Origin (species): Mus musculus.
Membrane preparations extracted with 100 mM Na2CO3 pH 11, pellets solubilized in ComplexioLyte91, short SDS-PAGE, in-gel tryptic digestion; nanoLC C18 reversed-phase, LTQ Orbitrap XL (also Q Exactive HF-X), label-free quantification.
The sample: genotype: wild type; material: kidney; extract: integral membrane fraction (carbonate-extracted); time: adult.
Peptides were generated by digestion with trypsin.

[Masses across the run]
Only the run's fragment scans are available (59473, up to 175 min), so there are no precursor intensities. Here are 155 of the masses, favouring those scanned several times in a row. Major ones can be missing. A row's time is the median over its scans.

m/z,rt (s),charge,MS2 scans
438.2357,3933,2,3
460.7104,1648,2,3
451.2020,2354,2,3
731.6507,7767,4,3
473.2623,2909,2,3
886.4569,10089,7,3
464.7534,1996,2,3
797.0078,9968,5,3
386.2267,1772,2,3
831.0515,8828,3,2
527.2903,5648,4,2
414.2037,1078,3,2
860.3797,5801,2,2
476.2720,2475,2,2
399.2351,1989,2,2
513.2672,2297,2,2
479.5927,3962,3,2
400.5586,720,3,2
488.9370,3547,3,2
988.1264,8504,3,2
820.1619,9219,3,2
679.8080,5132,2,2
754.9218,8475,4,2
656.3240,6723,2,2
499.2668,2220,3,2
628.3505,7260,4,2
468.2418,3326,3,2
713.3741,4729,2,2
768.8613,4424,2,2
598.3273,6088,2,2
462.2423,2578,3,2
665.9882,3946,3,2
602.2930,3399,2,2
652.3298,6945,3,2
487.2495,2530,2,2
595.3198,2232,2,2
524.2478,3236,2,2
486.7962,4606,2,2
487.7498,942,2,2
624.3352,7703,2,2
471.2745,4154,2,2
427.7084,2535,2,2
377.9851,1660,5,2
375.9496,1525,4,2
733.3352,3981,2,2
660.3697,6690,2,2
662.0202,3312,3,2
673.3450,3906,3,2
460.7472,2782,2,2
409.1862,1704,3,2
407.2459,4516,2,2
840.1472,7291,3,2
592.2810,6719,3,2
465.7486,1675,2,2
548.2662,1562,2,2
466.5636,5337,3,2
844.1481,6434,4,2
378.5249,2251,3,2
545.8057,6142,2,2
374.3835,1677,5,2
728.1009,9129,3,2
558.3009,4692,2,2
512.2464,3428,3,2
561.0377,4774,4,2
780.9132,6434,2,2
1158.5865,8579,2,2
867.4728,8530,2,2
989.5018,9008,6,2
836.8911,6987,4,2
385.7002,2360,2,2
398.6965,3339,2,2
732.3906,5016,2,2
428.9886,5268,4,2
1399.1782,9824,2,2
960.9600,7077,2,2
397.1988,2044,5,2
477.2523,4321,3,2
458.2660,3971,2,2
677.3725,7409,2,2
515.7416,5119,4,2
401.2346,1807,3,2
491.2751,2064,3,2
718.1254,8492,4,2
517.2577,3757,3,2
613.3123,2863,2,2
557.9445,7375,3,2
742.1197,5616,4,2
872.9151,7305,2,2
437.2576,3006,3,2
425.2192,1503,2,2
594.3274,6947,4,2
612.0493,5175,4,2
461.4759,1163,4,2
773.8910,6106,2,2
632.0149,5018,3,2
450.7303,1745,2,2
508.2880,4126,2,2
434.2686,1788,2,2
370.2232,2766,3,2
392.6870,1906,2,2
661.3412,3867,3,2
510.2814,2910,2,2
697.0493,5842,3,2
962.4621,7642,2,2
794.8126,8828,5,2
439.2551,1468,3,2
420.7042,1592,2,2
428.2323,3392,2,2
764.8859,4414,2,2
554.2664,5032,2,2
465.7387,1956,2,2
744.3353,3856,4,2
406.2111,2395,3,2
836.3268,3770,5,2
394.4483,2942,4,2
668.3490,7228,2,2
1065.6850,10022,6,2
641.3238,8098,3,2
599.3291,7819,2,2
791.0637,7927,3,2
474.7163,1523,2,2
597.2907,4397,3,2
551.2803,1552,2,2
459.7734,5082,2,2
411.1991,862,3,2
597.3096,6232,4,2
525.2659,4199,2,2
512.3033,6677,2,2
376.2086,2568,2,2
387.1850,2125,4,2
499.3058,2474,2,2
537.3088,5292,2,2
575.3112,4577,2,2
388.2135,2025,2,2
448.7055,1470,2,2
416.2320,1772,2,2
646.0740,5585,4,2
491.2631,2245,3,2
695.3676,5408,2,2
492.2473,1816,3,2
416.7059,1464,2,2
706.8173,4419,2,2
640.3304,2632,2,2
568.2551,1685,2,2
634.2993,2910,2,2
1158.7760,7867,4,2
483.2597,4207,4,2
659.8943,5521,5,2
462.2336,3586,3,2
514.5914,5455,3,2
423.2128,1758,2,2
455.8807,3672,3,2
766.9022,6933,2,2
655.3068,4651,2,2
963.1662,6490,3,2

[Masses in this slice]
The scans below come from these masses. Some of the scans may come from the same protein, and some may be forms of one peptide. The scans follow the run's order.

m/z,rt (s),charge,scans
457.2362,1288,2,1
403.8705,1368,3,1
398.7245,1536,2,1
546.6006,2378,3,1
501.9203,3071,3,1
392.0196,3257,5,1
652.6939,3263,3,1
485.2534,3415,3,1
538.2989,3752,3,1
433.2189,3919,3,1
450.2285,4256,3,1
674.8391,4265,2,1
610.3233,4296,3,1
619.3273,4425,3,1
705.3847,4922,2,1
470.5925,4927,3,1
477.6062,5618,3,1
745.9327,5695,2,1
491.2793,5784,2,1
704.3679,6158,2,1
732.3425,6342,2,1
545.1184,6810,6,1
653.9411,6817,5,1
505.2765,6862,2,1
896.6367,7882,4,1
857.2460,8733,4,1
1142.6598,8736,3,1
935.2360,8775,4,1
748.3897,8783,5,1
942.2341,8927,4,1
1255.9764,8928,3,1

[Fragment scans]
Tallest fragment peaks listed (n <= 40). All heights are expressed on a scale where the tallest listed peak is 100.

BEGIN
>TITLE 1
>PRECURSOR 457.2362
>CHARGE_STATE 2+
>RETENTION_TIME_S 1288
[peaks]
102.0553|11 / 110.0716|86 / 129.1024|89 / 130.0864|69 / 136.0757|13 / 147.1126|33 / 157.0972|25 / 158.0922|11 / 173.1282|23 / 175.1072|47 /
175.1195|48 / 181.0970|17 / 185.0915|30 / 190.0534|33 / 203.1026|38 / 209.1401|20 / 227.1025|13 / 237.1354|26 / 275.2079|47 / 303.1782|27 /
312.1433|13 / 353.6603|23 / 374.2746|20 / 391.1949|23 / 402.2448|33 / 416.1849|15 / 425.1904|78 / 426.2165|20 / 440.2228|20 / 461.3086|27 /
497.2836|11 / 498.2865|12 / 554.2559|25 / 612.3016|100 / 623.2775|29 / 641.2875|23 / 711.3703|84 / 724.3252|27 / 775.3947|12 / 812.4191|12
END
Interpretation: TTVC(+47.98)SVKK
Posterior probability: 0.90
Source protein: Flavin-containing monooxygenase 5 (Fmo5, P97872)
Annotation: 612.3016 (y5), 129.1024 (y1-H2O), 711.3703 (y6), 130.0864 (y1-NH3), 175.1072 (a2), 275.2079 (y2), 203.1026 (b2), 147.1126 (y1), 185.0915 (b2-H2O), 461.3086 (y4), 374.2746 (y3), 812.4191 (y7)

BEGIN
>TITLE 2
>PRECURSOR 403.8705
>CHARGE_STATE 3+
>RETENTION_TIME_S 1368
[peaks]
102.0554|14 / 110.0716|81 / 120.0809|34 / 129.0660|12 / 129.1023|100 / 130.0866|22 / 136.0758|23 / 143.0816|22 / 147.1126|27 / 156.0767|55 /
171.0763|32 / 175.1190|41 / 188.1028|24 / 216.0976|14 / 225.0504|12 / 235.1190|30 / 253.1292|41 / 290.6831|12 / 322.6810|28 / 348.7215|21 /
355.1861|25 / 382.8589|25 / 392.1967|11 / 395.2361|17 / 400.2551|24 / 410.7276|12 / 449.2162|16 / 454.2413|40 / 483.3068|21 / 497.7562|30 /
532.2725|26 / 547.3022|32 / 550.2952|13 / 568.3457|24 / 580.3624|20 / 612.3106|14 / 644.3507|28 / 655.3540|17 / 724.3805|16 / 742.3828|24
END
Interpretation: NTSSNRPLSPH
Posterior probability: 0.99
Source protein: Succinate dehydrogenase cytochrome b560 subunit, mitochondrial (Sdhc, Q9CZB0)
Annotation: 110.0716 (imm(H)), 156.0767 (y1), 253.1292 (y2), 454.2413 (y8 2+), 235.1190 (y2-H2O), 497.7562 (y9 2+), 188.1028 (a2), 216.0976 (b2), 550.2952 (y5), 410.7276 (y7 2+)

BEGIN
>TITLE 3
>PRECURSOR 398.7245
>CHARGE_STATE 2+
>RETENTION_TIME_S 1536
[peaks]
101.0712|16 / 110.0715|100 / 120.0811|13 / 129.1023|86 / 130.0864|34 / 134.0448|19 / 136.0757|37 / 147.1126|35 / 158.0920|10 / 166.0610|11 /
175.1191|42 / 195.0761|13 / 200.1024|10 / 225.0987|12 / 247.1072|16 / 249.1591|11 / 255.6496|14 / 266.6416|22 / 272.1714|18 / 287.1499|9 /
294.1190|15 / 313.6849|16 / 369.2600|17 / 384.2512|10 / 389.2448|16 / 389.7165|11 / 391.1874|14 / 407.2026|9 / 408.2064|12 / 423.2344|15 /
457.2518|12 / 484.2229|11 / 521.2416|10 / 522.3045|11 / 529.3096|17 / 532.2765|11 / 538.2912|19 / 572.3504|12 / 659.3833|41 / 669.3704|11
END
Interpretation: HSLNGIR
Posterior probability: 0.60
Other candidates: HSKTAPR 0.30
The fragments do not clearly separate these candidates.
Source protein: Succinate dehydrogenase cytochrome b560 subunit, mitochondrial (Sdhc, Q9CZB0), if the peptide is right
Annotation (best match): 110.0715 (imm(H)), 175.1191 (y1), 659.3833 (y6), 572.3504 (y5), 225.0987 (b2), 389.7165 (parent-H2O 2+), 158.0920 (y1-NH3)

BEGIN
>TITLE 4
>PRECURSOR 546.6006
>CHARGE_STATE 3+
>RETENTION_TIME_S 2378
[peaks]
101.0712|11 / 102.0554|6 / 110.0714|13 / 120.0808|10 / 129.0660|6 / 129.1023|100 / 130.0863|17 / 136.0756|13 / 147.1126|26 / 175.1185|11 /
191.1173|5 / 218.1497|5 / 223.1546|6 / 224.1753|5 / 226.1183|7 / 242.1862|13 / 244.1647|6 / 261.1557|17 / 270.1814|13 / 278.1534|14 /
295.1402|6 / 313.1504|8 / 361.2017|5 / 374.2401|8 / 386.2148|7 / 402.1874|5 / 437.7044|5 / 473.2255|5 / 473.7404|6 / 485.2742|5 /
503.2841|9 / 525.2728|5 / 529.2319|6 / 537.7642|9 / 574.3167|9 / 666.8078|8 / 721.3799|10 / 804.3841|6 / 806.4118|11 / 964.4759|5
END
Interpretation: KLPSQSEM(+15.99)M(+15.99)AEINK
Posterior probability: 0.90
Source protein: Flavin-containing monooxygenase 5 (Fmo5, P97872)
Annotation: 129.1023 (y1-H2O), 147.1126 (y1), 261.1557 (y2), 130.0863 (y1-NH3), 242.1862 (b2), 101.0712 (imm(Q)), 503.2841 (y4), 574.3167 (y5), 374.2401 (y3), 313.1504 (int. PSQ), 295.1402 (int. PSQ-H2O), 102.0554 (imm(E)), 224.1753 (b2-H2O), 485.2742 (y4-H2O)

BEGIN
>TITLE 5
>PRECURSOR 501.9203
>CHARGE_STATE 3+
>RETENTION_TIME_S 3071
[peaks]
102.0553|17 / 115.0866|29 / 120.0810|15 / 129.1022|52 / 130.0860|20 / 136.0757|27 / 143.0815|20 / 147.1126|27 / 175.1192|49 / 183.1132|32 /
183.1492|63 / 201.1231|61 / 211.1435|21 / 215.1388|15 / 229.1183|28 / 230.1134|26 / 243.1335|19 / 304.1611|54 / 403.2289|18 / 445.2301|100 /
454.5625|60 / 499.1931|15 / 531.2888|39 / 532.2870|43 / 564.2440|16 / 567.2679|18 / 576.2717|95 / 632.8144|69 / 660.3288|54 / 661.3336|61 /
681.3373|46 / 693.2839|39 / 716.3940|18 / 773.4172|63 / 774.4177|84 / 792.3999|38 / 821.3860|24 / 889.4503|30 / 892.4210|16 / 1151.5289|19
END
Interpretation: AAPLGTTAKEEMER
Posterior probability: 0.99
Source protein: Succinate dehydrogenase cytochrome b560 subunit, mitochondrial (Sdhc, Q9CZB0)
Annotation: 576.2717 (y10 2+), 632.8144 (y11 2+), 454.5625 (y12 3+), 304.1611 (y2), 175.1192 (y1), 681.3373 (y12 2+), 693.2839 (y5), 115.0866 (a2), 821.3860 (y6), 143.0815 (b2), 1151.5289 (y10), 567.2679 (y10-H2O 2+), 102.0553 (imm(E)), 892.4210 (y7), 564.2440 (y4)

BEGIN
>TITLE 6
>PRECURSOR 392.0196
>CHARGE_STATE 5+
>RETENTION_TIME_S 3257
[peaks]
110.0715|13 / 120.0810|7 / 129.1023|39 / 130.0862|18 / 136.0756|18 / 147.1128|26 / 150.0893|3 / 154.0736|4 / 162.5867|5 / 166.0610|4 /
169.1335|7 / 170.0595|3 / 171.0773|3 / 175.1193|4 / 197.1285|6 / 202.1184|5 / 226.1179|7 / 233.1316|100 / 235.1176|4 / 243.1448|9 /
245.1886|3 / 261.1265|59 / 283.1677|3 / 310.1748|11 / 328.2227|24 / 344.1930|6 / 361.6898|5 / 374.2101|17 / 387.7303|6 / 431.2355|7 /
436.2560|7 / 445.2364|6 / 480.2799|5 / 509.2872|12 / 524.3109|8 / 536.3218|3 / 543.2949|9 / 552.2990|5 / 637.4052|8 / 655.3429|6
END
Interpretation: KNTSSNRPLSPHLTIYK
Posterior probability: 0.99
Source protein: Succinate dehydrogenase cytochrome b560 subunit, mitochondrial (Sdhc, Q9CZB0)
Annotation: 129.1023 (y1-H2O), 147.1128 (y1), 328.2227 (int. LTI), 136.0756 (imm(Y)), 130.0862 (y1-NH3), 110.0715 (imm(H)), 509.2872 (y13 3+), 310.1748 (y2), 543.2949 (b10 2+), 243.1448 (b2), 524.3109 (y4), 226.1179 (b2-NH3), 436.2560 (y7 2+), 344.1930 (b3), 387.7303 (y6 2+), 480.2799 (y12 3+), 536.3218 (y9 2+)

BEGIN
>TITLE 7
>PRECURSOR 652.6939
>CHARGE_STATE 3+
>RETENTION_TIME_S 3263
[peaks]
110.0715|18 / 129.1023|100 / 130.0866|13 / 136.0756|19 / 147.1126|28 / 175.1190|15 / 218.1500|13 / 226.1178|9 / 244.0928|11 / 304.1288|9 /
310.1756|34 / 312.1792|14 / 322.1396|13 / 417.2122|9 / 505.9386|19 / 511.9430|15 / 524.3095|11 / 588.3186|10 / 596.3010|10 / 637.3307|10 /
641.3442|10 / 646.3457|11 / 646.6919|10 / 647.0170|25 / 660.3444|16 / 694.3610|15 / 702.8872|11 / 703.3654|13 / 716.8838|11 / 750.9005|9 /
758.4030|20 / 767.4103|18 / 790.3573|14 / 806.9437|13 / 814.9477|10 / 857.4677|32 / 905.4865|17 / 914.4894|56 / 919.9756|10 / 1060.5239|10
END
Same neutral mass as scan 6, in a different charge state and at about the same time. Recurring here: scan 6's y1, y2 and y4.
Interpretation: KNTSSNRPLSPHLTIYK
Posterior probability: 0.99
Source protein: Succinate dehydrogenase cytochrome b560 subunit, mitochondrial (Sdhc, Q9CZB0)
Annotation: 129.1023 (y1-H2O), 914.4894 (y16 2+), 310.1756 (y2), 857.4677 (y15 2+), 147.1126 (y1), 647.0170 (parent-NH3 3+), 758.4030 (b14-H2O 2+), 136.0756 (imm(Y)), 767.4103 (b14 2+), 110.0715 (imm(H)), 905.4865 (b16 2+), 660.3444 (b12 2+), 130.0866 (y1-NH3), 806.9437 (y14 2+), 524.3095 (y4), 716.8838 (b13 2+), 814.9477 (b15-H2O 2+), 646.6919 (parent-H2O 3+), 226.1178 (b2-NH3)

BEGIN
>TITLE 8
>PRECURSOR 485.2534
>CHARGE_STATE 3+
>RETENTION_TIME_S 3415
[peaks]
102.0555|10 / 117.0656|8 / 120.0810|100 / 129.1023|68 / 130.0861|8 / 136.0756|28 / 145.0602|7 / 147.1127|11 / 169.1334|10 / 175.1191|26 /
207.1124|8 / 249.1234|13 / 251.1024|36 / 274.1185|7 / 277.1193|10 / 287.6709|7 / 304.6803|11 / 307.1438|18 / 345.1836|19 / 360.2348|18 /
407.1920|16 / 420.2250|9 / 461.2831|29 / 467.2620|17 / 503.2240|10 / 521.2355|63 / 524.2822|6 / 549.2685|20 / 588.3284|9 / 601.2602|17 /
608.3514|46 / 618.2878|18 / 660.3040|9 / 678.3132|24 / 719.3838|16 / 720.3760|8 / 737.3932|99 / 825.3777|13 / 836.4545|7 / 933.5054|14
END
Interpretation: DYKNPVEFTGKR
Posterior probability: 0.99
Source protein: Flavin-containing monooxygenase 5 (Fmo5, P97872)
Annotation: 120.0810 (imm(F)), 737.3932 (y6), 521.2355 (b4), 608.3514 (y5), 251.1024 (a2), 461.2831 (y4), 136.0756 (imm(Y)), 175.1191 (y1), 360.2348 (y3), 618.2878 (b5), 601.2602 (b5-NH3), 467.2620 (y8 2+), 719.3838 (y6-H2O), 407.1920 (b3), 249.1234 (int. FT), 304.6803 (y5 2+), 102.0555 (imm(E)), 503.2240 (b4-H2O), 277.1193 (int. EF), 588.3284 (y10 2+), 836.4545 (y7), 524.2822 (y9 2+)

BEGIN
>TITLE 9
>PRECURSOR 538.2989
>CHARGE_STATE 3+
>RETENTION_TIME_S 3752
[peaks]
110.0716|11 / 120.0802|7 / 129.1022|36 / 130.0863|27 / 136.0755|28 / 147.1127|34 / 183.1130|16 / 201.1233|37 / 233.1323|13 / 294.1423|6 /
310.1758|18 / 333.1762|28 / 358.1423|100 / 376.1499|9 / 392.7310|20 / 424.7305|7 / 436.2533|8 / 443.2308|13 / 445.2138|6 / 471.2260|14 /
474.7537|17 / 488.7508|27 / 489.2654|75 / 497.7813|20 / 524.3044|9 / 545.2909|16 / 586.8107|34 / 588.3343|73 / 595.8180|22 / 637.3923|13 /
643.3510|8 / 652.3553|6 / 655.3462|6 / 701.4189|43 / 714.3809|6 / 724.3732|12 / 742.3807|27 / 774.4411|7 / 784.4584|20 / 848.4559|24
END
Compared with scan 7, this peptide measures about 343.18 Da lighter. Shared peaks include scan 7's y1, y2 and y4. Moved by the same mass, divided by the ion's charge: scan 7's b12 2+ to 488.7508 (b9 2+ here), b13 2+ to 545.2909 (b10 2+ here), b14 2+ to 595.8180 (b11 2+ here).
Interpretation: SSNRPLSPHLTIYK
Posterior probability: 0.99
Source protein: Succinate dehydrogenase cytochrome b560 subunit, mitochondrial (Sdhc, Q9CZB0)
Annotation: 129.1022 (y1-H2O), 147.1127 (y1), 586.8107 (b11-H2O 2+), 136.0755 (imm(Y)), 488.7508 (b9 2+), 742.3807 (b7), 130.0863 (y1-NH3), 595.8180 (b11 2+), 310.1758 (y2), 545.2909 (b10 2+), 637.3923 (y5), 724.3732 (b7-H2O), 110.0716 (imm(H)), 524.3044 (y4), 436.2533 (y7 2+), 643.3510 (b12-H2O 2+), 774.4411 (y6), 655.3462 (b6), 445.2138 (b4), 652.3553 (b12 2+), 714.3809 (a7)

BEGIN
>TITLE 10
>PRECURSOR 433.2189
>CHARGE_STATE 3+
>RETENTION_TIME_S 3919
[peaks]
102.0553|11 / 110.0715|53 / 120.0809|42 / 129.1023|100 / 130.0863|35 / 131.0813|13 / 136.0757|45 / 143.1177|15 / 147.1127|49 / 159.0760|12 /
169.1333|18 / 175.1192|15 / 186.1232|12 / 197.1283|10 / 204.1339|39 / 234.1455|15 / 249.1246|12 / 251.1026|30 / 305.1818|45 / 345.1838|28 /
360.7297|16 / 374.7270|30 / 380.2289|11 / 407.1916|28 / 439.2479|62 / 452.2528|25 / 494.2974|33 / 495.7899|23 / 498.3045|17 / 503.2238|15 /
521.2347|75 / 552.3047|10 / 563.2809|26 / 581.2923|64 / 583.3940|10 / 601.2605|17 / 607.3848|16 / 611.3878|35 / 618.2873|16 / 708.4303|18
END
Relative to scan 8, the neutral mass is about 156.10 Da lighter. Recurring here: scan 8's b3, b4 and b5. Moved by the same mass: scan 8's y3 to 204.1339 (y2 here), y4 to 305.1818 (y3 here), y5 to 452.2528 (y4 here), y6 to 581.2923 (y5 here).
Interpretation: DYKNPVEFTGK
Posterior probability: 0.99
Source protein: Flavin-containing monooxygenase 5 (Fmo5, P97872)
Annotation: 129.1023 (y1-H2O), 521.2347 (b4), 581.2923 (y5), 147.1127 (y1), 305.1818 (y3), 136.0757 (imm(Y)), 120.0809 (imm(F)), 204.1339 (y2), 130.0863 (y1-NH3), 251.1026 (a2), 407.1916 (b3), 563.2809 (y5-H2O), 452.2528 (y4), 169.1333 (int. PV-CO), 601.2605 (b5-NH3), 618.2873 (b5), 503.2238 (b4-H2O), 131.0813 (int. TG-CO), 186.1232 (y2-H2O), 159.0760 (int. TG), 249.1246 (int. FT), 102.0553 (imm(E)), 197.1283 (int. PV)

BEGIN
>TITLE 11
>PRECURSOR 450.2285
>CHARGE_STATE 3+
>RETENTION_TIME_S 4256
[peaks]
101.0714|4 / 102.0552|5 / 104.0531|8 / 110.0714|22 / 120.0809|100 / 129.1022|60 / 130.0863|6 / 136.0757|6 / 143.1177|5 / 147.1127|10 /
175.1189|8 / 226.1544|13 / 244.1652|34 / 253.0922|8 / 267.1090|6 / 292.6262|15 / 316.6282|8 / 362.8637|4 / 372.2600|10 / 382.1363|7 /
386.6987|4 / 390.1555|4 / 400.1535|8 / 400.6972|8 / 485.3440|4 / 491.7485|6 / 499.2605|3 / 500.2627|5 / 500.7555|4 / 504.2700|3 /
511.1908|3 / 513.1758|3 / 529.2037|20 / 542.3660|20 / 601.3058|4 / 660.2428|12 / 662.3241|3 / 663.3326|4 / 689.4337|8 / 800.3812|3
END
Interpretation: FDHEMFGLKPK
Posterior probability: 0.99
Source protein: Flavin-containing monooxygenase 5 (Fmo5, P97872)
Annotation: 120.0809 (imm(F)), 129.1022 (y1-H2O), 244.1652 (y2), 110.0714 (imm(H)), 542.3660 (y5), 529.2037 (b4), 226.1544 (y2-H2O), 660.2428 (b5), 372.2600 (y3), 147.1127 (y1), 104.0531 (imm(M)), 689.4337 (y6), 253.0922 (int. DH), 382.1363 (int. DHE), 130.0863 (y1-NH3), 267.1090 (int. HE), 102.0552 (imm(E)), 362.8637 (y9 3+), 601.3058 (y10 2+), 485.3440 (y4), 513.1758 (int. DHEM), 511.1908 (b4-H2O)

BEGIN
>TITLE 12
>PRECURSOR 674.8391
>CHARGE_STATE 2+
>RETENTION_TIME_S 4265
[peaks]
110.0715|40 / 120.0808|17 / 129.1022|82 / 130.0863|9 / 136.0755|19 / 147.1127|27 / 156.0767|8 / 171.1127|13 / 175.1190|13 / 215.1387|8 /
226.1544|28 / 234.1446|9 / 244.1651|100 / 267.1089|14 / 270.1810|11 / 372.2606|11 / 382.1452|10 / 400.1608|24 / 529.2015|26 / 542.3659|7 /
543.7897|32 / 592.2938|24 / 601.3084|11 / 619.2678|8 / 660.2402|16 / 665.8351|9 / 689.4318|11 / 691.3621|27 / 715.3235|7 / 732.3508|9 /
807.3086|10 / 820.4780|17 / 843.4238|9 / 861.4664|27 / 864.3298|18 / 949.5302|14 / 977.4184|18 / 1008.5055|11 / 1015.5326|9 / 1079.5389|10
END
Same neutral mass as scan 11, at another charge and at about the same time. The peaks in common include scan 11's b4, b5, y1, y2, y3, y5, y6 and y10 2+.
Interpretation: FDHEMFGLKPK
Posterior probability: 0.99
Source protein: Flavin-containing monooxygenase 5 (Fmo5, P97872)
Annotation: 244.1651 (y2), 129.1022 (y1-H2O), 110.0715 (imm(H)), 543.7897 (y9 2+), 226.1544 (y2-H2O), 147.1127 (y1), 529.2015 (b4), 592.2938 (y10-H2O 2+), 400.1608 (b3), 864.3298 (b7), 977.4184 (b8), 120.0808 (imm(F)), 820.4780 (y7), 660.2402 (b5), 267.1089 (int. HE), 171.1127 (int. GL), 689.4318 (y6), 372.2606 (y3), 601.3084 (y10 2+), 382.1452 (b3-H2O), 807.3086 (b6), 130.0863 (y1-NH3), 665.8351 (parent-H2O 2+), 542.3659 (y5)

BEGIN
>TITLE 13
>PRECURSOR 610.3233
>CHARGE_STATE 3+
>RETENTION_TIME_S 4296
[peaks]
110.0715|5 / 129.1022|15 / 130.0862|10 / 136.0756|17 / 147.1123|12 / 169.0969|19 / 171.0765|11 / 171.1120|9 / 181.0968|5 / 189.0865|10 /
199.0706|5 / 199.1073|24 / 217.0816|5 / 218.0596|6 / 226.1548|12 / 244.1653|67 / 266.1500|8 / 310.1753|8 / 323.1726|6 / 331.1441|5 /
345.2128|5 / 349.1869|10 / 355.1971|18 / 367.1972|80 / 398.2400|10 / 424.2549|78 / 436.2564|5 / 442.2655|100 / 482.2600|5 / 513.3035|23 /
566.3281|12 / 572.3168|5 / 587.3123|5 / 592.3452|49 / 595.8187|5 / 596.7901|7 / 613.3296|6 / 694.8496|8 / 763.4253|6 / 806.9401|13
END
Against scan 7, the neutral mass is about 127.11 Da lighter. The peaks in common include that scan's y1, y2 and y14 2+. Moved by the same mass, divided by the ion's charge: that scan's b12 2+ to 596.7901 (b11 2+ here).
Interpretation: N(+0.98)TSSNRPLSPHLTIYK
Posterior probability: 0.90
Source protein: Succinate dehydrogenase cytochrome b560 subunit, mitochondrial (Sdhc, Q9CZB0)
Annotation: 136.0756 (imm(Y)), 129.1022 (y1-H2O), 806.9401 (y14 2+), 147.1123 (y1), 189.0865 (a2), 130.0862 (y1-NH3), 310.1753 (y2), 694.8496 (b13-H2O 2+), 596.7901 (b11 2+), 763.4253 (y13 2+), 436.2564 (y7 2+), 217.0816 (b2), 110.0715 (imm(H)), 331.1441 (b6 2+), 199.0706 (b2-H2O)

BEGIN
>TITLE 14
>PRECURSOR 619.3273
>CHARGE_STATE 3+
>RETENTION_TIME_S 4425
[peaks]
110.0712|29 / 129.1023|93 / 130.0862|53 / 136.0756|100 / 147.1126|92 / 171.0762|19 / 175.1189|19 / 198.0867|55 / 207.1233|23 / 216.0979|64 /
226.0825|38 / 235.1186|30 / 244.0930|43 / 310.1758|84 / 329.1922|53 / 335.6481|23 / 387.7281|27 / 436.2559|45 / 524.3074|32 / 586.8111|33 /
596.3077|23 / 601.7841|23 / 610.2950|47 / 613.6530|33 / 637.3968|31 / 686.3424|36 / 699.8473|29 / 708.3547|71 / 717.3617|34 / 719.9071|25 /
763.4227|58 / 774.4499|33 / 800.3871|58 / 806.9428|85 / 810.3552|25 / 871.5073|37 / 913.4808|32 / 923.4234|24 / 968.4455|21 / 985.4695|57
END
Compared with scan 13, the neutral mass is about 27.01 Da heavier. Recurring here: scan 13's y1, y2, y7 2+, y13 2+ and y14 2+. Shifted by that mass, divided by the ion's charge: that scan's b2 to 244.0930, b11 2+ to 610.2950.
Interpretation: (+27.99)-NTSSNRPLSPHLTIYK
Posterior probability: 0.85
Source protein: Succinate dehydrogenase cytochrome b560 subunit, mitochondrial (Sdhc, Q9CZB0)
Annotation: 136.0756 (imm(Y)), 129.1023 (y1-H2O), 147.1126 (y1), 806.9428 (y14 2+), 310.1758 (y2), 708.3547 (b13-H2O 2+), 216.0979 (a2), 763.4227 (y13 2+), 985.4695 (b9), 130.0862 (y1-NH3), 610.2950 (b11 2+), 436.2559 (y7 2+), 244.0930 (b2), 226.0825 (b2-H2O), 871.5073 (y7), 717.3617 (b13 2+), 774.4499 (y6), 613.6530 (parent-NH3 3+), 524.3074 (y4), 637.3968 (y5), 235.1186 (int. PH), 110.0712 (imm(H)), 387.7281 (y6 2+), 719.9071 (y12 2+), 335.6481 (b6-H2O 2+), 207.1233 (int. PH-CO), 601.7841 (b11-NH3 2+), 968.4455 (b9-NH3)

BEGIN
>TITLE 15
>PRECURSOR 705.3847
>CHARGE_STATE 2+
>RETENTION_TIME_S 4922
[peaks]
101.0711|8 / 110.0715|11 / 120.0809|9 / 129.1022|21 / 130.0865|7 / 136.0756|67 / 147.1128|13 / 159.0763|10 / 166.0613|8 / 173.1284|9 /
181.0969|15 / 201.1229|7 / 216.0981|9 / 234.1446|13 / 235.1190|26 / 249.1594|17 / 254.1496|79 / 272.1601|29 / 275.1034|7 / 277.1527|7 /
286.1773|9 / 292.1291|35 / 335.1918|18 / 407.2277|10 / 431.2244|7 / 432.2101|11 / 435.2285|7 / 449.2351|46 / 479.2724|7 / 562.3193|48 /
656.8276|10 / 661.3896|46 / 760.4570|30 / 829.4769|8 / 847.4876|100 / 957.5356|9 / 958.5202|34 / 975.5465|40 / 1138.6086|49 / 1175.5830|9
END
Interpretation: ASIYQSVVINTSK
Posterior probability: 0.99
Source protein: Flavin-containing monooxygenase 5 (Fmo5, P97872)
Annotation: 847.4876 (y8), 254.1496 (b3-H2O), 136.0756 (imm(Y)), 1138.6086 (y10), 562.3193 (y5), 661.3896 (y6), 449.2351 (y4), 975.5465 (y9), 292.1291 (int. YQ), 958.5202 (y9-NH3), 760.4570 (y7), 272.1601 (b3), 129.1022 (y1-H2O), 335.1918 (y3), 249.1594 (int. IY-CO), 147.1128 (y1), 234.1446 (y2), 432.2101 (y4-NH3), 159.0763 (b2), 216.0981 (int. QS), 286.1773 (int. SVV), 957.5356 (y9-H2O), 173.1284 (int. SI-CO), 829.4769 (y8-H2O), 101.0711 (imm(Q)), 277.1527 (int. IY), 479.2724 (y9-H2O 2+), 431.2244 (y4-H2O), 130.0865 (y1-NH3), 201.1229 (int. SI)

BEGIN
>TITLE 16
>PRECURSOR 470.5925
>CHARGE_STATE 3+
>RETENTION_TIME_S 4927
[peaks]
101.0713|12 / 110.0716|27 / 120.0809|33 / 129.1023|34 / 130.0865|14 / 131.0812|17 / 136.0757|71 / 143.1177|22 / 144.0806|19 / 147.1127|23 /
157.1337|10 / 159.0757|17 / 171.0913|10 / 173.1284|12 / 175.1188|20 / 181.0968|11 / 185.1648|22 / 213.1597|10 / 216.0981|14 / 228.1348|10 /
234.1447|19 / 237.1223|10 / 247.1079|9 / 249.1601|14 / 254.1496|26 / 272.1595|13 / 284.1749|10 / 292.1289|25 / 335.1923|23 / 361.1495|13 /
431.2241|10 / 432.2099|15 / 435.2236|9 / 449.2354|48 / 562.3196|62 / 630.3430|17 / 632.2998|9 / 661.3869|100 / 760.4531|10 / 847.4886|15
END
Same neutral mass as scan 15, in a different charge state and at about the same time. Recurring here: scan 15's y1, y2, y3, y4, y5, y6, y7 and y8.
Interpretation: ASIYQSVVINTSK
Posterior probability: 0.99
Source protein: Flavin-containing monooxygenase 5 (Fmo5, P97872)
Annotation: 661.3869 (y6), 136.0757 (imm(Y)), 562.3196 (y5), 449.2354 (y4), 129.1023 (y1-H2O), 254.1496 (b3-H2O), 292.1289 (int. YQ), 147.1127 (y1), 335.1923 (y3), 185.1648 (int. VI-CO), 234.1447 (y2), 159.0757 (b2), 131.0812 (a2), 432.2099 (y4-NH3), 847.4886 (y8), 130.0865 (y1-NH3), 216.0981 (int. QS), 272.1595 (b3), 101.0713 (imm(Q)), 228.1348 (int. IN), 431.2241 (y4-H2O), 760.4531 (y7), 213.1597 (int. VI), 435.2236 (b4), 632.2998 (b6-H2O)

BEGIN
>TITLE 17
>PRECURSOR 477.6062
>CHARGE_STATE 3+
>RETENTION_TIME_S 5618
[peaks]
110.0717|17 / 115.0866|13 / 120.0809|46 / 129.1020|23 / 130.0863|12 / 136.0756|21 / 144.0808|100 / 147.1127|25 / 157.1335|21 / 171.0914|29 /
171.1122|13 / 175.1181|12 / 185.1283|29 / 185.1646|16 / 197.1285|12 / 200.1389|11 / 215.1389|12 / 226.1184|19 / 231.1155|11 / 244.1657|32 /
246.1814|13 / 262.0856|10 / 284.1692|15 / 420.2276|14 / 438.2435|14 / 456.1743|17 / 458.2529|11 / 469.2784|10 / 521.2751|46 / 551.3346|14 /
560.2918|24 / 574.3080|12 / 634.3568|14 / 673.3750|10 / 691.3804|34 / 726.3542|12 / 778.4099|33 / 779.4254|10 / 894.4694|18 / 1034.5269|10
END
Interpretation: IAVIGAGASGLTC(+57.02)IK
Posterior probability: 0.99
Source protein: Flavin-containing monooxygenase 5 (Fmo5, P97872)
Annotation: 521.2751 (y4), 691.3804 (y6), 778.4099 (y7), 185.1283 (b2), 147.1127 (y1), 129.1020 (y1-H2O), 157.1335 (a2), 420.2276 (y3), 634.3568 (y5), 130.0863 (y1-NH3), 574.3080 (y12 2+), 1034.5269 (y11), 673.3750 (y6-H2O)

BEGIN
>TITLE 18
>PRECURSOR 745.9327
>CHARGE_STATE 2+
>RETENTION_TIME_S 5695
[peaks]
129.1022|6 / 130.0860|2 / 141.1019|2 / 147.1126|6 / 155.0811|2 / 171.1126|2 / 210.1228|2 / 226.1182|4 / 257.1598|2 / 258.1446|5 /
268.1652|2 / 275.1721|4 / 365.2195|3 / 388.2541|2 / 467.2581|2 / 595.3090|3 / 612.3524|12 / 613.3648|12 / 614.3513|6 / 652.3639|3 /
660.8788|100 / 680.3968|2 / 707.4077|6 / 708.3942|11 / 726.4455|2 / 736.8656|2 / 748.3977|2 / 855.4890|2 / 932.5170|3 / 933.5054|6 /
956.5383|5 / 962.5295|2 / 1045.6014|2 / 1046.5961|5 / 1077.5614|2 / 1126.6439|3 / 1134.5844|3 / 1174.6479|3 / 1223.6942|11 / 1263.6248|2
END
Interpretation: not identified

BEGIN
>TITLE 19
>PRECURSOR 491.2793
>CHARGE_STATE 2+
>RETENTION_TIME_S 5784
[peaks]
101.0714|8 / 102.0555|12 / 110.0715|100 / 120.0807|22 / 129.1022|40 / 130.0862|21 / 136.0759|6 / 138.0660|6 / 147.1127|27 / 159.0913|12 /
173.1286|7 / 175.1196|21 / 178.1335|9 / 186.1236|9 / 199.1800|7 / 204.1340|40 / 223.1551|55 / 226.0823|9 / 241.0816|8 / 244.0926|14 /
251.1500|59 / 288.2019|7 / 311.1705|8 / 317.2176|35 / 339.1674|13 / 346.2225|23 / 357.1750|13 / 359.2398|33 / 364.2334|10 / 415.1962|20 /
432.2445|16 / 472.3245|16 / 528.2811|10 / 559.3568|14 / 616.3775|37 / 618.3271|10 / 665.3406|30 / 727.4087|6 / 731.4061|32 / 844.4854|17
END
Interpretation: HLLWDLGK
Posterior probability: 0.99
Source protein: Succinate dehydrogenase cytochrome b560 subunit, mitochondrial (Sdhc, Q9CZB0)
Annotation: 110.0715 (imm(H)), 251.1500 (b2), 223.1551 (a2), 204.1340 (y2), 129.1022 (y1-H2O), 317.2176 (y3), 731.4061 (y6), 665.3406 (b5), 147.1127 (y1), 346.2225 (b3-H2O), 130.0862 (y1-NH3), 415.1962 (int. LWD), 844.4854 (y7), 432.2445 (y4), 159.0913 (imm(W)), 528.2811 (int. LLWD), 364.2334 (b3), 618.3271 (y5), 186.1236 (y2-H2O)

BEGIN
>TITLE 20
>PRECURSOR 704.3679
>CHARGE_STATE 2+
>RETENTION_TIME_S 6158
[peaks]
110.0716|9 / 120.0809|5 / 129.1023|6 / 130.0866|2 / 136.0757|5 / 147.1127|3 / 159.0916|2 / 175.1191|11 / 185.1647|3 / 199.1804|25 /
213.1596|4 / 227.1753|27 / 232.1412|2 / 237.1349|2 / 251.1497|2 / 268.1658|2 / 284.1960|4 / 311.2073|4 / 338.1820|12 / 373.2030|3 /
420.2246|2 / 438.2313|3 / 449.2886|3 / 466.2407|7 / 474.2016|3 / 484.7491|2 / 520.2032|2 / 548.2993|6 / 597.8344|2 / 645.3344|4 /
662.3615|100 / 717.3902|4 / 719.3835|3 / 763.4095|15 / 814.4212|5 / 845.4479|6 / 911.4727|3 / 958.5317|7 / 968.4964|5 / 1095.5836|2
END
Interpretation: LLLGPC(+47.98)TPVQYR
Posterior probability: 0.85
Source protein: Flavin-containing monooxygenase 5 (Fmo5, P97872)
Annotation: 662.3615 (y5), 227.1753 (b2), 199.1804 (a2), 763.4095 (y6), 338.1820 (y2), 175.1191 (y1), 466.2407 (y3), 136.0757 (imm(Y)), 284.1960 (int. LLG), 373.2030 (y6-H2O 2+), 268.1658 (int. LGP)

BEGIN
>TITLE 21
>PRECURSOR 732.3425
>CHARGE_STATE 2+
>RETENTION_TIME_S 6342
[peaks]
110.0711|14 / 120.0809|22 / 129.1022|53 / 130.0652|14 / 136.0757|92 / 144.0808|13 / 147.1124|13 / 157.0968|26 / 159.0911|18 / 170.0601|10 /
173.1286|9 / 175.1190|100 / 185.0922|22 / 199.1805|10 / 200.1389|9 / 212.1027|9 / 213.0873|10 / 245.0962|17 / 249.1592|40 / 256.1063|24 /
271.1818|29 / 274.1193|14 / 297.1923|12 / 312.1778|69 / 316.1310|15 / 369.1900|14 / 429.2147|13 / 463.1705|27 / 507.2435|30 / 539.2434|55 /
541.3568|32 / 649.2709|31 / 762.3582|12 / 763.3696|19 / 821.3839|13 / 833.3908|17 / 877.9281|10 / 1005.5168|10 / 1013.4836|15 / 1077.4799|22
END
Interpretation: WSLPM(+15.99)ALSVC(+47.98)HR
Posterior probability: 0.80
Other candidates: WSLP(+15.99)MALSVC(+47.98)HR 0.10
Positional isomers that this scan does not fully resolve.
Source protein: Succinate dehydrogenase cytochrome b560 subunit, mitochondrial (Sdhc, Q9CZB0)
Annotation (best match): 175.1190 (y1), 312.1778 (y2), 539.2434 (y9 2+), 649.2709 (y5), 507.2435 (y9-CH4SO 2+), 463.1705 (y3), 256.1063 (b2-H2O), 1077.4799 (y9), 159.0911 (imm(W)), 245.0962 (int. PM(+15.99)), 833.3908 (y7), 1013.4836 (y9-CH4SO), 316.1310 (int. PM(+15.99)A), 110.0711 (imm(H)), 274.1193 (b2), 369.1900 (b3-H2O), 429.2147 (int. LPM(+15.99)A), 762.3582 (y6)

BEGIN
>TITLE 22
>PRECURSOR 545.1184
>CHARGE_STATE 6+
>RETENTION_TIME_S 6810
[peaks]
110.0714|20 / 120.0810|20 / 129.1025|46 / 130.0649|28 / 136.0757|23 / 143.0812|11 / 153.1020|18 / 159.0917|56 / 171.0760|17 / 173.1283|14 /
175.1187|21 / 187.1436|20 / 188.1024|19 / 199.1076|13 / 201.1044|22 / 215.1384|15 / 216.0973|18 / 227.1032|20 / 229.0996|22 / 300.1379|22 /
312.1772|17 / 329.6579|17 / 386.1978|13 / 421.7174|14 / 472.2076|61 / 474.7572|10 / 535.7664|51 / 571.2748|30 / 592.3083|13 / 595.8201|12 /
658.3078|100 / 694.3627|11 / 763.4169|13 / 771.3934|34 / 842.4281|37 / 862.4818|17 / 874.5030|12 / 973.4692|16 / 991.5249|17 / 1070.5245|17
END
Interpretation: NTSSNRPLSPHLTIYKWSLPMALSVC(+57.02)HR
Posterior probability: 0.90
Source protein: Succinate dehydrogenase cytochrome b560 subunit, mitochondrial (Sdhc, Q9CZB0)
Annotation: 658.3078 (y5), 472.2076 (y3), 159.0917 (imm(W)), 535.7664 (y9 2+), 842.4281 (y7), 771.3934 (y6), 571.2748 (y4), 136.0757 (imm(Y)), 201.1044 (int. PM-CO), 300.1379 (int. PMA), 229.0996 (int. PM), 175.1187 (y1), 110.0714 (imm(H)), 187.1436 (int. LT-CO), 188.1024 (a2), 216.0973 (b2), 329.6579 (y5 2+), 1070.5245 (y9), 312.1772 (y2), 973.4692 (y8), 215.1384 (int. LT), 421.7174 (y7 2+), 386.1978 (y6 2+), 592.3083 (y10 2+), 694.3627 (b13-H2O 2+)

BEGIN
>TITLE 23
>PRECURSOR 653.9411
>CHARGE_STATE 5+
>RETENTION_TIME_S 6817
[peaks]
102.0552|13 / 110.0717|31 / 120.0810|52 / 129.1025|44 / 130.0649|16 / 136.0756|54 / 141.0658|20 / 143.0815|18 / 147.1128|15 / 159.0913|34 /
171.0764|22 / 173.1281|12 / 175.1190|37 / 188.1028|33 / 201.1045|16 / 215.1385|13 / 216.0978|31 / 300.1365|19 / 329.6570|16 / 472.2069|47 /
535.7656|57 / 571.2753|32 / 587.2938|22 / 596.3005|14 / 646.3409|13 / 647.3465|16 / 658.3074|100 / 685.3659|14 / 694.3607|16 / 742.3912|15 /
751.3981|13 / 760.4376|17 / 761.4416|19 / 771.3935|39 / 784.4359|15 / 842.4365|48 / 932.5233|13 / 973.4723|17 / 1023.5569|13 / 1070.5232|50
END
Same neutral mass as scan 22, at another charge and at about the same time. Shared peaks include scan 22's y4, y5, y5 2+, y6, y7, y8, y9 and y9 2+.
Interpretation: NTSSNRPLSPHLTIYKWSLPMALSVC(+57.02)HR
Posterior probability: 0.90
Source protein: Succinate dehydrogenase cytochrome b560 subunit, mitochondrial (Sdhc, Q9CZB0)
Annotation: 658.3074 (y5), 535.7656 (y9 2+), 136.0756 (imm(Y)), 1070.5232 (y9), 842.4365 (y7), 472.2069 (y3), 771.3935 (y6), 175.1190 (y1), 159.0913 (imm(W)), 188.1028 (a2), 571.2753 (y4), 110.0717 (imm(H)), 216.0978 (b2), 587.2938 (b11-H2O 2+), 300.1365 (int. PMA), 973.4723 (y8), 329.6570 (y5 2+), 694.3607 (b13-H2O 2+), 596.3005 (b11 2+), 751.3981 (b14-NH3 2+), 215.1385 (int. LT)

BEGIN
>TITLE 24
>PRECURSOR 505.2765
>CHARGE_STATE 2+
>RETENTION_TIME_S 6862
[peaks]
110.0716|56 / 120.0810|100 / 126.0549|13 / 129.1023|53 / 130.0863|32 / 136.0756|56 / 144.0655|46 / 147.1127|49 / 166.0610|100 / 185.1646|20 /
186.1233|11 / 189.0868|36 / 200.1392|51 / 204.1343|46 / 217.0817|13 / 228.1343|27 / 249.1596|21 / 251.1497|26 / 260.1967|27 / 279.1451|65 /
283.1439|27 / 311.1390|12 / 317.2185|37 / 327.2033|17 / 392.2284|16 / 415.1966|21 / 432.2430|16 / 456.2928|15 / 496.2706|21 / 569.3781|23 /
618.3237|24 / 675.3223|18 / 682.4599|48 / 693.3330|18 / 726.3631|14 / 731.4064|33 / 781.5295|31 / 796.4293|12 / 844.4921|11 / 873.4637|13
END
Relative to scan 19, the neutral mass is about 27.99 Da heavier. Shared peaks include scan 19's y1, y2, y3, y4, y5, y6 and y7. Moved by the same mass: that scan's b2 to 279.1451, b3 to 392.2284, b5 to 693.3330.
Interpretation: (+27.99)-HLLWDLGK
Posterior probability: 0.90
Source protein: Succinate dehydrogenase cytochrome b560 subunit, mitochondrial (Sdhc, Q9CZB0)
Annotation: 166.0610 (b1), 279.1451 (b2), 110.0716 (imm(H)), 129.1023 (y1-H2O), 147.1127 (y1), 204.1343 (y2), 317.2185 (y3), 731.4064 (y6), 130.0863 (y1-NH3), 251.1497 (a2), 618.3237 (y5), 415.1966 (int. LWD), 496.2706 (parent-H2O 2+), 675.3223 (b5-H2O), 693.3330 (b5), 392.2284 (b3), 432.2430 (y4), 186.1233 (y2-H2O), 844.4921 (y7)

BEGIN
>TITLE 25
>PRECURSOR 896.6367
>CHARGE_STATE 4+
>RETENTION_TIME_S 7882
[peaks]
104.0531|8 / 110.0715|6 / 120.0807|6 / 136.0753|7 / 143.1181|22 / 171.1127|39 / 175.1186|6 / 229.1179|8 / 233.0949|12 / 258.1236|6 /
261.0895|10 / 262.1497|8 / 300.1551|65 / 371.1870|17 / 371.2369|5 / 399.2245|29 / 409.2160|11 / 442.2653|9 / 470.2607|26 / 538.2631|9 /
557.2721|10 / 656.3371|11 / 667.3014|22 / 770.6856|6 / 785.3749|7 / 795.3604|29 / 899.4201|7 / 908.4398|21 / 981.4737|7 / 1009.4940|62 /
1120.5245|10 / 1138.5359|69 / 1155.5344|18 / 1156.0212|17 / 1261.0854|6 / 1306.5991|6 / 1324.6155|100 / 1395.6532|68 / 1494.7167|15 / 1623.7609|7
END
Interpretation: EMMC(+57.02)FSDYPIPDHYPNYMHNSQVLEYFR
Posterior probability: 0.60
Source protein: Flavin-containing monooxygenase 5 (Fmo5, P97872), if the peptide is right
Annotation: 233.0949 (a2), 261.0895 (b2), 104.0531 (imm(M)), 899.4201 (y14 2+), 136.0753 (imm(Y)), 770.6856 (y18 3+), 120.0807 (imm(F)), 110.0715 (imm(H)), 175.1186 (y1)
Probably mixed in: AVEVAWETLQEEFSR (2+, m/z 897.44): 171.1127 (b2), 262.1497 (y2), 300.1551 (b3), 399.2245 (b4), 409.2160 (y3), 470.2607 (b5), 538.2631 (y4), 656.3371 (b6), 667.3014 (y5), 795.3604 (y6), 908.4398 (y7), 1009.4940 (y8), 1138.5359 (y9), 1324.6155 (y10), 1395.6532 (y11), 1494.7167 (y12), 1623.7609 (y13)

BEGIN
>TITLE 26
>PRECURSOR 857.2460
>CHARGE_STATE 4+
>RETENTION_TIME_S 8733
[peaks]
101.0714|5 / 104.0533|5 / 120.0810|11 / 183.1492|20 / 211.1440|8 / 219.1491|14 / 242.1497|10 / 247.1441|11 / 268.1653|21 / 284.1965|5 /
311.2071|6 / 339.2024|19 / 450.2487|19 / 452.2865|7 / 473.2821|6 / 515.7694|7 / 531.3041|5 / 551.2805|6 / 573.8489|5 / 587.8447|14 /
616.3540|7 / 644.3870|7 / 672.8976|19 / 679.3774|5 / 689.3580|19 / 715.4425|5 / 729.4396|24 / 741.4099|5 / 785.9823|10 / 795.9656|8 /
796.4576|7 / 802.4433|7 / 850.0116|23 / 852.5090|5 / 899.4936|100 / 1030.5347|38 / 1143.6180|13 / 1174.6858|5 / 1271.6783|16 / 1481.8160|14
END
Interpretation: VFPPNLEKPTLAIIGLIQPLGAIMPISELQGR
Posterior probability: 0.90
Source protein: Flavin-containing monooxygenase 5 (Fmo5, P97872)
Annotation: 899.4936 (y8), 1030.5347 (y9), 268.1653 (int. PLG), 183.1492 (int. PL-CO), 450.2487 (y8 2+), 689.3580 (y6), 339.2024 (int. IQP), 1271.6783 (y12), 219.1491 (a2), 1481.8160 (y14), 1143.6180 (y10), 120.0810 (imm(F)), 247.1441 (b2), 242.1497 (int. IQ), 795.9656 (b15 2+), 211.1440 (int. PL), 452.2865 (int. LIQP), 515.7694 (y9 2+), 802.4433 (y7), 551.2805 (int. PPNLE), 473.2821 (y4), 104.0533 (imm(M)), 284.1965 (int. IIG), 679.3774 (int. PPNLEK), 101.0714 (imm(Q)), 741.4099 (y14 2+), 852.5090 (b16 2+)

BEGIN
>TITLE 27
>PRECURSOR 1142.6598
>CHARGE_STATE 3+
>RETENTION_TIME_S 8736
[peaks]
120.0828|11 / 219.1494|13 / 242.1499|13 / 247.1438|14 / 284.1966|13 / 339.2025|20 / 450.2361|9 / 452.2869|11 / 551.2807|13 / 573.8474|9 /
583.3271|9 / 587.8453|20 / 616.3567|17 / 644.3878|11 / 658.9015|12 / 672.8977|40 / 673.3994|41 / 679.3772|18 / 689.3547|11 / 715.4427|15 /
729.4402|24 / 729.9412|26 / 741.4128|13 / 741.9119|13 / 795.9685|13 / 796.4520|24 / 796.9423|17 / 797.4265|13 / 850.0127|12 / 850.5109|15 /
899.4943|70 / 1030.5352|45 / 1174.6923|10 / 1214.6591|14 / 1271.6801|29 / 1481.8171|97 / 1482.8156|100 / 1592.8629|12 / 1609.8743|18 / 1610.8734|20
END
The same neutral mass as scan 26, in a different charge state and at about the same time. The peaks in common include scan 26's b2, b15 2+, y6, y8, y9, y12, y14 and y14 2+.
Interpretation: VFPPNLEKPTLAIIGLIQPLGAIMPISELQGR
Posterior probability: 0.90
Source protein: Flavin-containing monooxygenase 5 (Fmo5, P97872)
Annotation: 1482.8156 (y14 M+1), 1481.8171 (y14), 899.4943 (y8), 1030.5352 (y9), 1271.6801 (y12), 339.2025 (int. IQP), 1610.8734 (y15 M+1), 1609.8743 (y15), 679.3772 (int. PPNLEK), 1214.6591 (y11), 247.1438 (b2), 797.4265 (b7), 741.9119 (y14 2+ M+1), 219.1494 (a2), 795.9685 (b15 2+), 551.2807 (int. PPNLE), 242.1499 (int. IQ), 284.1966 (int. IIG), 741.4128 (y14 2+), 1592.8629 (y15-NH3), 452.2869 (int. LIQP), 689.3547 (y6), 120.0828 (imm(F)), 583.3271 (int. PLGAIM)

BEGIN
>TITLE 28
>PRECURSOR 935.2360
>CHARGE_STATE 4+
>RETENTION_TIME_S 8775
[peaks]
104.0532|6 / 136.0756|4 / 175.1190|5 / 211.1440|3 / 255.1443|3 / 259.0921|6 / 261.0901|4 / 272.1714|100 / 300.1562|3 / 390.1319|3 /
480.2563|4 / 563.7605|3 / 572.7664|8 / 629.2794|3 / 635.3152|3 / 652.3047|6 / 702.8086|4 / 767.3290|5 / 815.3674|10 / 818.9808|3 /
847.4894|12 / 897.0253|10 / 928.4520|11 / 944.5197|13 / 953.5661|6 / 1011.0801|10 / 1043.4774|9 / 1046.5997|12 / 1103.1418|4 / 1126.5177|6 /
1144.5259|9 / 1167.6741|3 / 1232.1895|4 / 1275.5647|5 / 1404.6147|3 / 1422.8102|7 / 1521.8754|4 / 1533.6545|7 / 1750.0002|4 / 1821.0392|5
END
Interpretation: HTIQGDYIDTMEEIADLVGVRPNILPLVFTDPR
Posterior probability: 0.99
Source protein: Flavin-containing monooxygenase 5 (Fmo5, P97872)
Annotation: 272.1714 (y2), 944.5197 (y8), 1046.5997 (y19 2+), 847.4894 (y15 2+), 928.4520 (b8), 815.3674 (b7), 1011.0801 (y18 2+), 897.0253 (y16 2+), 1144.5259 (b10), 1043.4774 (b9), 572.7664 (b10 2+), 1533.6545 (b13), 104.0532 (imm(M)), 953.5661 (y17 2+), 259.0921 (int. EE), 1126.5177 (b10-H2O), 652.3047 (b6), 175.1190 (y1), 767.3290 (b13 2+), 1275.5647 (b11), 1103.1418 (y20 2+), 261.0901 (int. ME), 136.0756 (imm(Y)), 702.8086 (b12 2+), 1232.1895 (y22 2+), 480.2563 (b4), 563.7605 (b10-H2O 2+), 629.2794 (b11-H2O 2+), 1404.6147 (b12), 635.3152 (y5), 211.1440 (int. LP), 255.1443 (y2-NH3), 390.1319 (int. MEE), 818.9808 (y14 2+), 300.1562 (int. IAD)

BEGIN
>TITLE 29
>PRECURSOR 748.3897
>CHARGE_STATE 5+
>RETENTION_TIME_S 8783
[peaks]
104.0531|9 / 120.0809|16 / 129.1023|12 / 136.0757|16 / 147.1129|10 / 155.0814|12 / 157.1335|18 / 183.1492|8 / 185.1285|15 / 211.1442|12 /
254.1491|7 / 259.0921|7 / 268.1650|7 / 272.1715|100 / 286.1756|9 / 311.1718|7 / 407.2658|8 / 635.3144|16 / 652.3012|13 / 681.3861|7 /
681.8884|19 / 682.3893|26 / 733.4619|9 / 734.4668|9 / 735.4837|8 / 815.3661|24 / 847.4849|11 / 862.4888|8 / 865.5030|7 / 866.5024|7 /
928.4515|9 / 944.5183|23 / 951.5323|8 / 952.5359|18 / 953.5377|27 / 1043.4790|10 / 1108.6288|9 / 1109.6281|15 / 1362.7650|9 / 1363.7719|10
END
The same neutral mass as scan 28, in a different charge state and at about the same time. Recurring here: scan 28's b6, b7, b8, b9, y2, y5, y8 and y15 2+.
Interpretation: HTIQGDYIDTMEEIADLVGVRPNILPLVFTDPR
Posterior probability: 0.90
Source protein: Flavin-containing monooxygenase 5 (Fmo5, P97872)
Annotation: 272.1715 (y2), 682.3893 (y12-H2O 2+), 815.3661 (b7), 944.5183 (y8), 120.0809 (imm(F)), 635.3144 (y5), 136.0757 (imm(Y)), 652.3012 (b6), 211.1442 (int. LP), 847.4849 (y15 2+), 1363.7719 (y12-H2O), 1043.4790 (b9), 104.0531 (imm(M)), 928.4515 (b8), 183.1492 (int. LP-CO), 259.0921 (int. EE)
Probably mixed in: ALTYFVALPGVGVSMLNVFLK (3+, m/z 747.09): 147.1129 (y1), 185.1285 (b2), 286.1756 (b3), 407.2658 (y3), 733.4619 (y6), 951.5323 (y8)

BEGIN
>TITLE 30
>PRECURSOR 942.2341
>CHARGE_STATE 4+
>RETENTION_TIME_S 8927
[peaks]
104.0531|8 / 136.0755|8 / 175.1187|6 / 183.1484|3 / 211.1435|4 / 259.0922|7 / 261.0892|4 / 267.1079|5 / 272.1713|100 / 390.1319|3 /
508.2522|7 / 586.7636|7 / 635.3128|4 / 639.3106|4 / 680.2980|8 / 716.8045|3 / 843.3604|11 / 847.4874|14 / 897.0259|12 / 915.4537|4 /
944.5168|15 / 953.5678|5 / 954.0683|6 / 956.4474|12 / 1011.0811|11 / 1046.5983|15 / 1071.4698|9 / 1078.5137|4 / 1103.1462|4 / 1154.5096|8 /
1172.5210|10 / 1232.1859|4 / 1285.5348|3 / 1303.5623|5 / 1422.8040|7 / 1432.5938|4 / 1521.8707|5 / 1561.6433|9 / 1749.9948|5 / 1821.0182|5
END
Relative to scan 28, this peptide measures about 27.99 Da heavier. The peaks in common include scan 28's y8, y15 2+, y16 2+, y17 2+, y18 2+, y19 2+, y20 2+ and y22 2+. Shifted by that mass: scan 28's b4 to 508.2522, b6 to 680.2980, b7 to 843.3604, b8 to 956.4474, b9 to 1071.4698.
Interpretation: (+27.99)-HTIQGDYIDTMEEIADLVGVRPNILPLVFTDPR
Posterior probability: 0.80
Other candidates: HT(+27.99)IQGDYIDTMEEIADLVGVRPNILPLVFTDPR 0.05
Positional isomers that this scan does not fully resolve.
Source protein: Flavin-containing monooxygenase 5 (Fmo5, P97872)
Annotation (best match): 272.1713 (y2), 1046.5983 (y19 2+), 944.5168 (y8), 847.4874 (y15 2+), 956.4474 (b8), 897.0259 (y16 2+), 1011.0811 (y18 2+), 843.3604 (b7), 1172.5210 (b10), 1561.6433 (b13), 1071.4698 (b9), 136.0755 (imm(Y)), 104.0531 (imm(M)), 680.2980 (b6), 1154.5096 (b10-H2O), 259.0922 (int. EE), 508.2522 (b4), 586.7636 (b10 2+), 175.1187 (y1), 954.0683 (y17 2+ M+1), 953.5678 (y17 2+), 1303.5623 (b11), 267.1079 (b2), 261.0892 (int. ME), 1103.1462 (y20 2+), 1432.5938 (b12), 1232.1859 (y22 2+), 211.1435 (int. LP), 635.3128 (y5), 716.8045 (b12 2+), 390.1319 (int. MEE), 183.1484 (int. LP-CO)

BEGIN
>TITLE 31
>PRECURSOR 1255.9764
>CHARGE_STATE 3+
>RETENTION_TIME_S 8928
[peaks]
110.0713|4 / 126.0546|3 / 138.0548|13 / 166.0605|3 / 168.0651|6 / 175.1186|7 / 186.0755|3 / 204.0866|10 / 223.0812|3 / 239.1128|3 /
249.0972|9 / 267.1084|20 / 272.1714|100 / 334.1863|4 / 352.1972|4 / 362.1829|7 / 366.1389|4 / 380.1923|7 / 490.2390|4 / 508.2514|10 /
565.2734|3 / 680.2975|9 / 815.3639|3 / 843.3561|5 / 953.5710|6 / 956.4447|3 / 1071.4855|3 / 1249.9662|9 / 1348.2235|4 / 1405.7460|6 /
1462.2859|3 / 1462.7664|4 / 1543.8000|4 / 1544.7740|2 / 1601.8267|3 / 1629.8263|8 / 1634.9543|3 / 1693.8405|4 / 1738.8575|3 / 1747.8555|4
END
Interpretation: (+27.99)-HTIQGDYIDTMEEIADLVGVRPNILPLVFTDPR
Posterior probability: 0.40
Source protein: Flavin-containing monooxygenase 5 (Fmo5, P97872), if the peptide is right
Annotation: 272.1714 (y2), 267.1084 (b2), 508.2514 (b4), 249.0972 (b2-H2O), 680.2975 (b6), 1249.9662 (parent-H2O 3+), 1629.8263 (y29 2+), 175.1186 (y1), 362.1829 (b3-H2O), 380.1923 (b3), 1405.7460 (y25 2+), 953.5710 (y17 2+), 843.3561 (b7), 1693.8405 (y30 2+), 1348.2235 (y24 2+), 110.0713 (imm(H)), 1543.8000 (y27 2+), 490.2390 (b4-H2O), 1747.8555 (b31 2+), 352.1972 (a3), 239.1128 (a2), 565.2734 (b5), 1462.2859 (y26 2+), 1071.4855 (b9), 166.0605 (b1), 1738.8575 (b31-H2O 2+), 956.4447 (b8), 815.3639 (a7)

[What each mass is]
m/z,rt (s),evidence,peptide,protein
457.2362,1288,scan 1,TTVC(+47.98)SVKK,Fmo5
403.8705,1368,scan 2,NTSSNRPLSPH,Sdhc
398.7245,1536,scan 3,HSLNGIR (uncertain),"Sdhc, if the peptide is right"
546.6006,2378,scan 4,KLPSQSEM(+15.99)M(+15.99)AEINK,Fmo5
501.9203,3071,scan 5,AAPLGTTAKEEMER,Sdhc
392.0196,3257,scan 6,KNTSSNRPLSPHLTIYK,Sdhc
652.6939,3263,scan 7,KNTSSNRPLSPHLTIYK,Sdhc
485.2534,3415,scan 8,DYKNPVEFTGKR,Fmo5
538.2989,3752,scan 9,SSNRPLSPHLTIYK,Sdhc
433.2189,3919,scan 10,DYKNPVEFTGK,Fmo5
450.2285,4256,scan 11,FDHEMFGLKPK,Fmo5
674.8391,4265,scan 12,FDHEMFGLKPK,Fmo5
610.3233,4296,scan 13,N(+0.98)TSSNRPLSPHLTIYK,Sdhc
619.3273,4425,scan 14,(+27.99)-NTSSNRPLSPHLTIYK,Sdhc
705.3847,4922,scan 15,ASIYQSVVINTSK,Fmo5
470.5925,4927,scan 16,ASIYQSVVINTSK,Fmo5
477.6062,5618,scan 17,IAVIGAGASGLTC(+57.02)IK,Fmo5
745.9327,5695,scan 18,unknown,-
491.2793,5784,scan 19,HLLWDLGK,Sdhc
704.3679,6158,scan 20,LLLGPC(+47.98)TPVQYR,Fmo5
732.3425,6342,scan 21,WSLPM(+15.99)ALSVC(+47.98)HR (site uncertain),Sdhc
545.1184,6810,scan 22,NTSSNRPLSPHLTIYKWSLPMALSVC(+57.02)HR,Sdhc
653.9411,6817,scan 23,NTSSNRPLSPHLTIYKWSLPMALSVC(+57.02)HR,Sdhc
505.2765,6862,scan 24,(+27.99)-HLLWDLGK,Sdhc
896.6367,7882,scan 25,EMMC(+57.02)FSDYPIPDHYPNYMHNSQVLEYFR (uncertain),"Fmo5, if the peptide is right"
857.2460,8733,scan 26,VFPPNLEKPTLAIIGLIQPLGAIMPISELQGR,Fmo5
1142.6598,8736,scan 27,VFPPNLEKPTLAIIGLIQPLGAIMPISELQGR,Fmo5
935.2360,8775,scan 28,HTIQGDYIDTMEEIADLVGVRPNILPLVFTDPR,Fmo5
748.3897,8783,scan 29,HTIQGDYIDTMEEIADLVGVRPNILPLVFTDPR,Fmo5
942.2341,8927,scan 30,(+27.99)-HTIQGDYIDTMEEIADLVGVRPNILPLVFTDPR (site uncertain),Fmo5
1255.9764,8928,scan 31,(+27.99)-HTIQGDYIDTMEEIADLVGVRPNILPLVFTDPR (only a guess),"Fmo5, if the peptide is right"

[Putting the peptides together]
- Scans 1, 4, 8, 10, 11, 12, 15, 16, 17, 20, 26, 27, 28, 29 and 30: 10 peptides of Flavin-containing monooxygenase 5 (Fmo5, P97872). These scans cover residues 6-20, 53-65, 109-116, 176-187, 265-275, 356-387, 398-411, 426-458 and 463-474 of its 533 residues. Scans 25 and 31 may belong here too.
- Scans 2, 5, 6, 7, 9, 13, 14, 19, 21, 22, 23 and 24: 8 peptides of Succinate dehydrogenase cytochrome b560 subunit, mitochondrial (Sdhc, Q9CZB0). These scans cover residues 27-40, 44-72 and 134-141 of its 169 residues. Scan 3 may belong here too.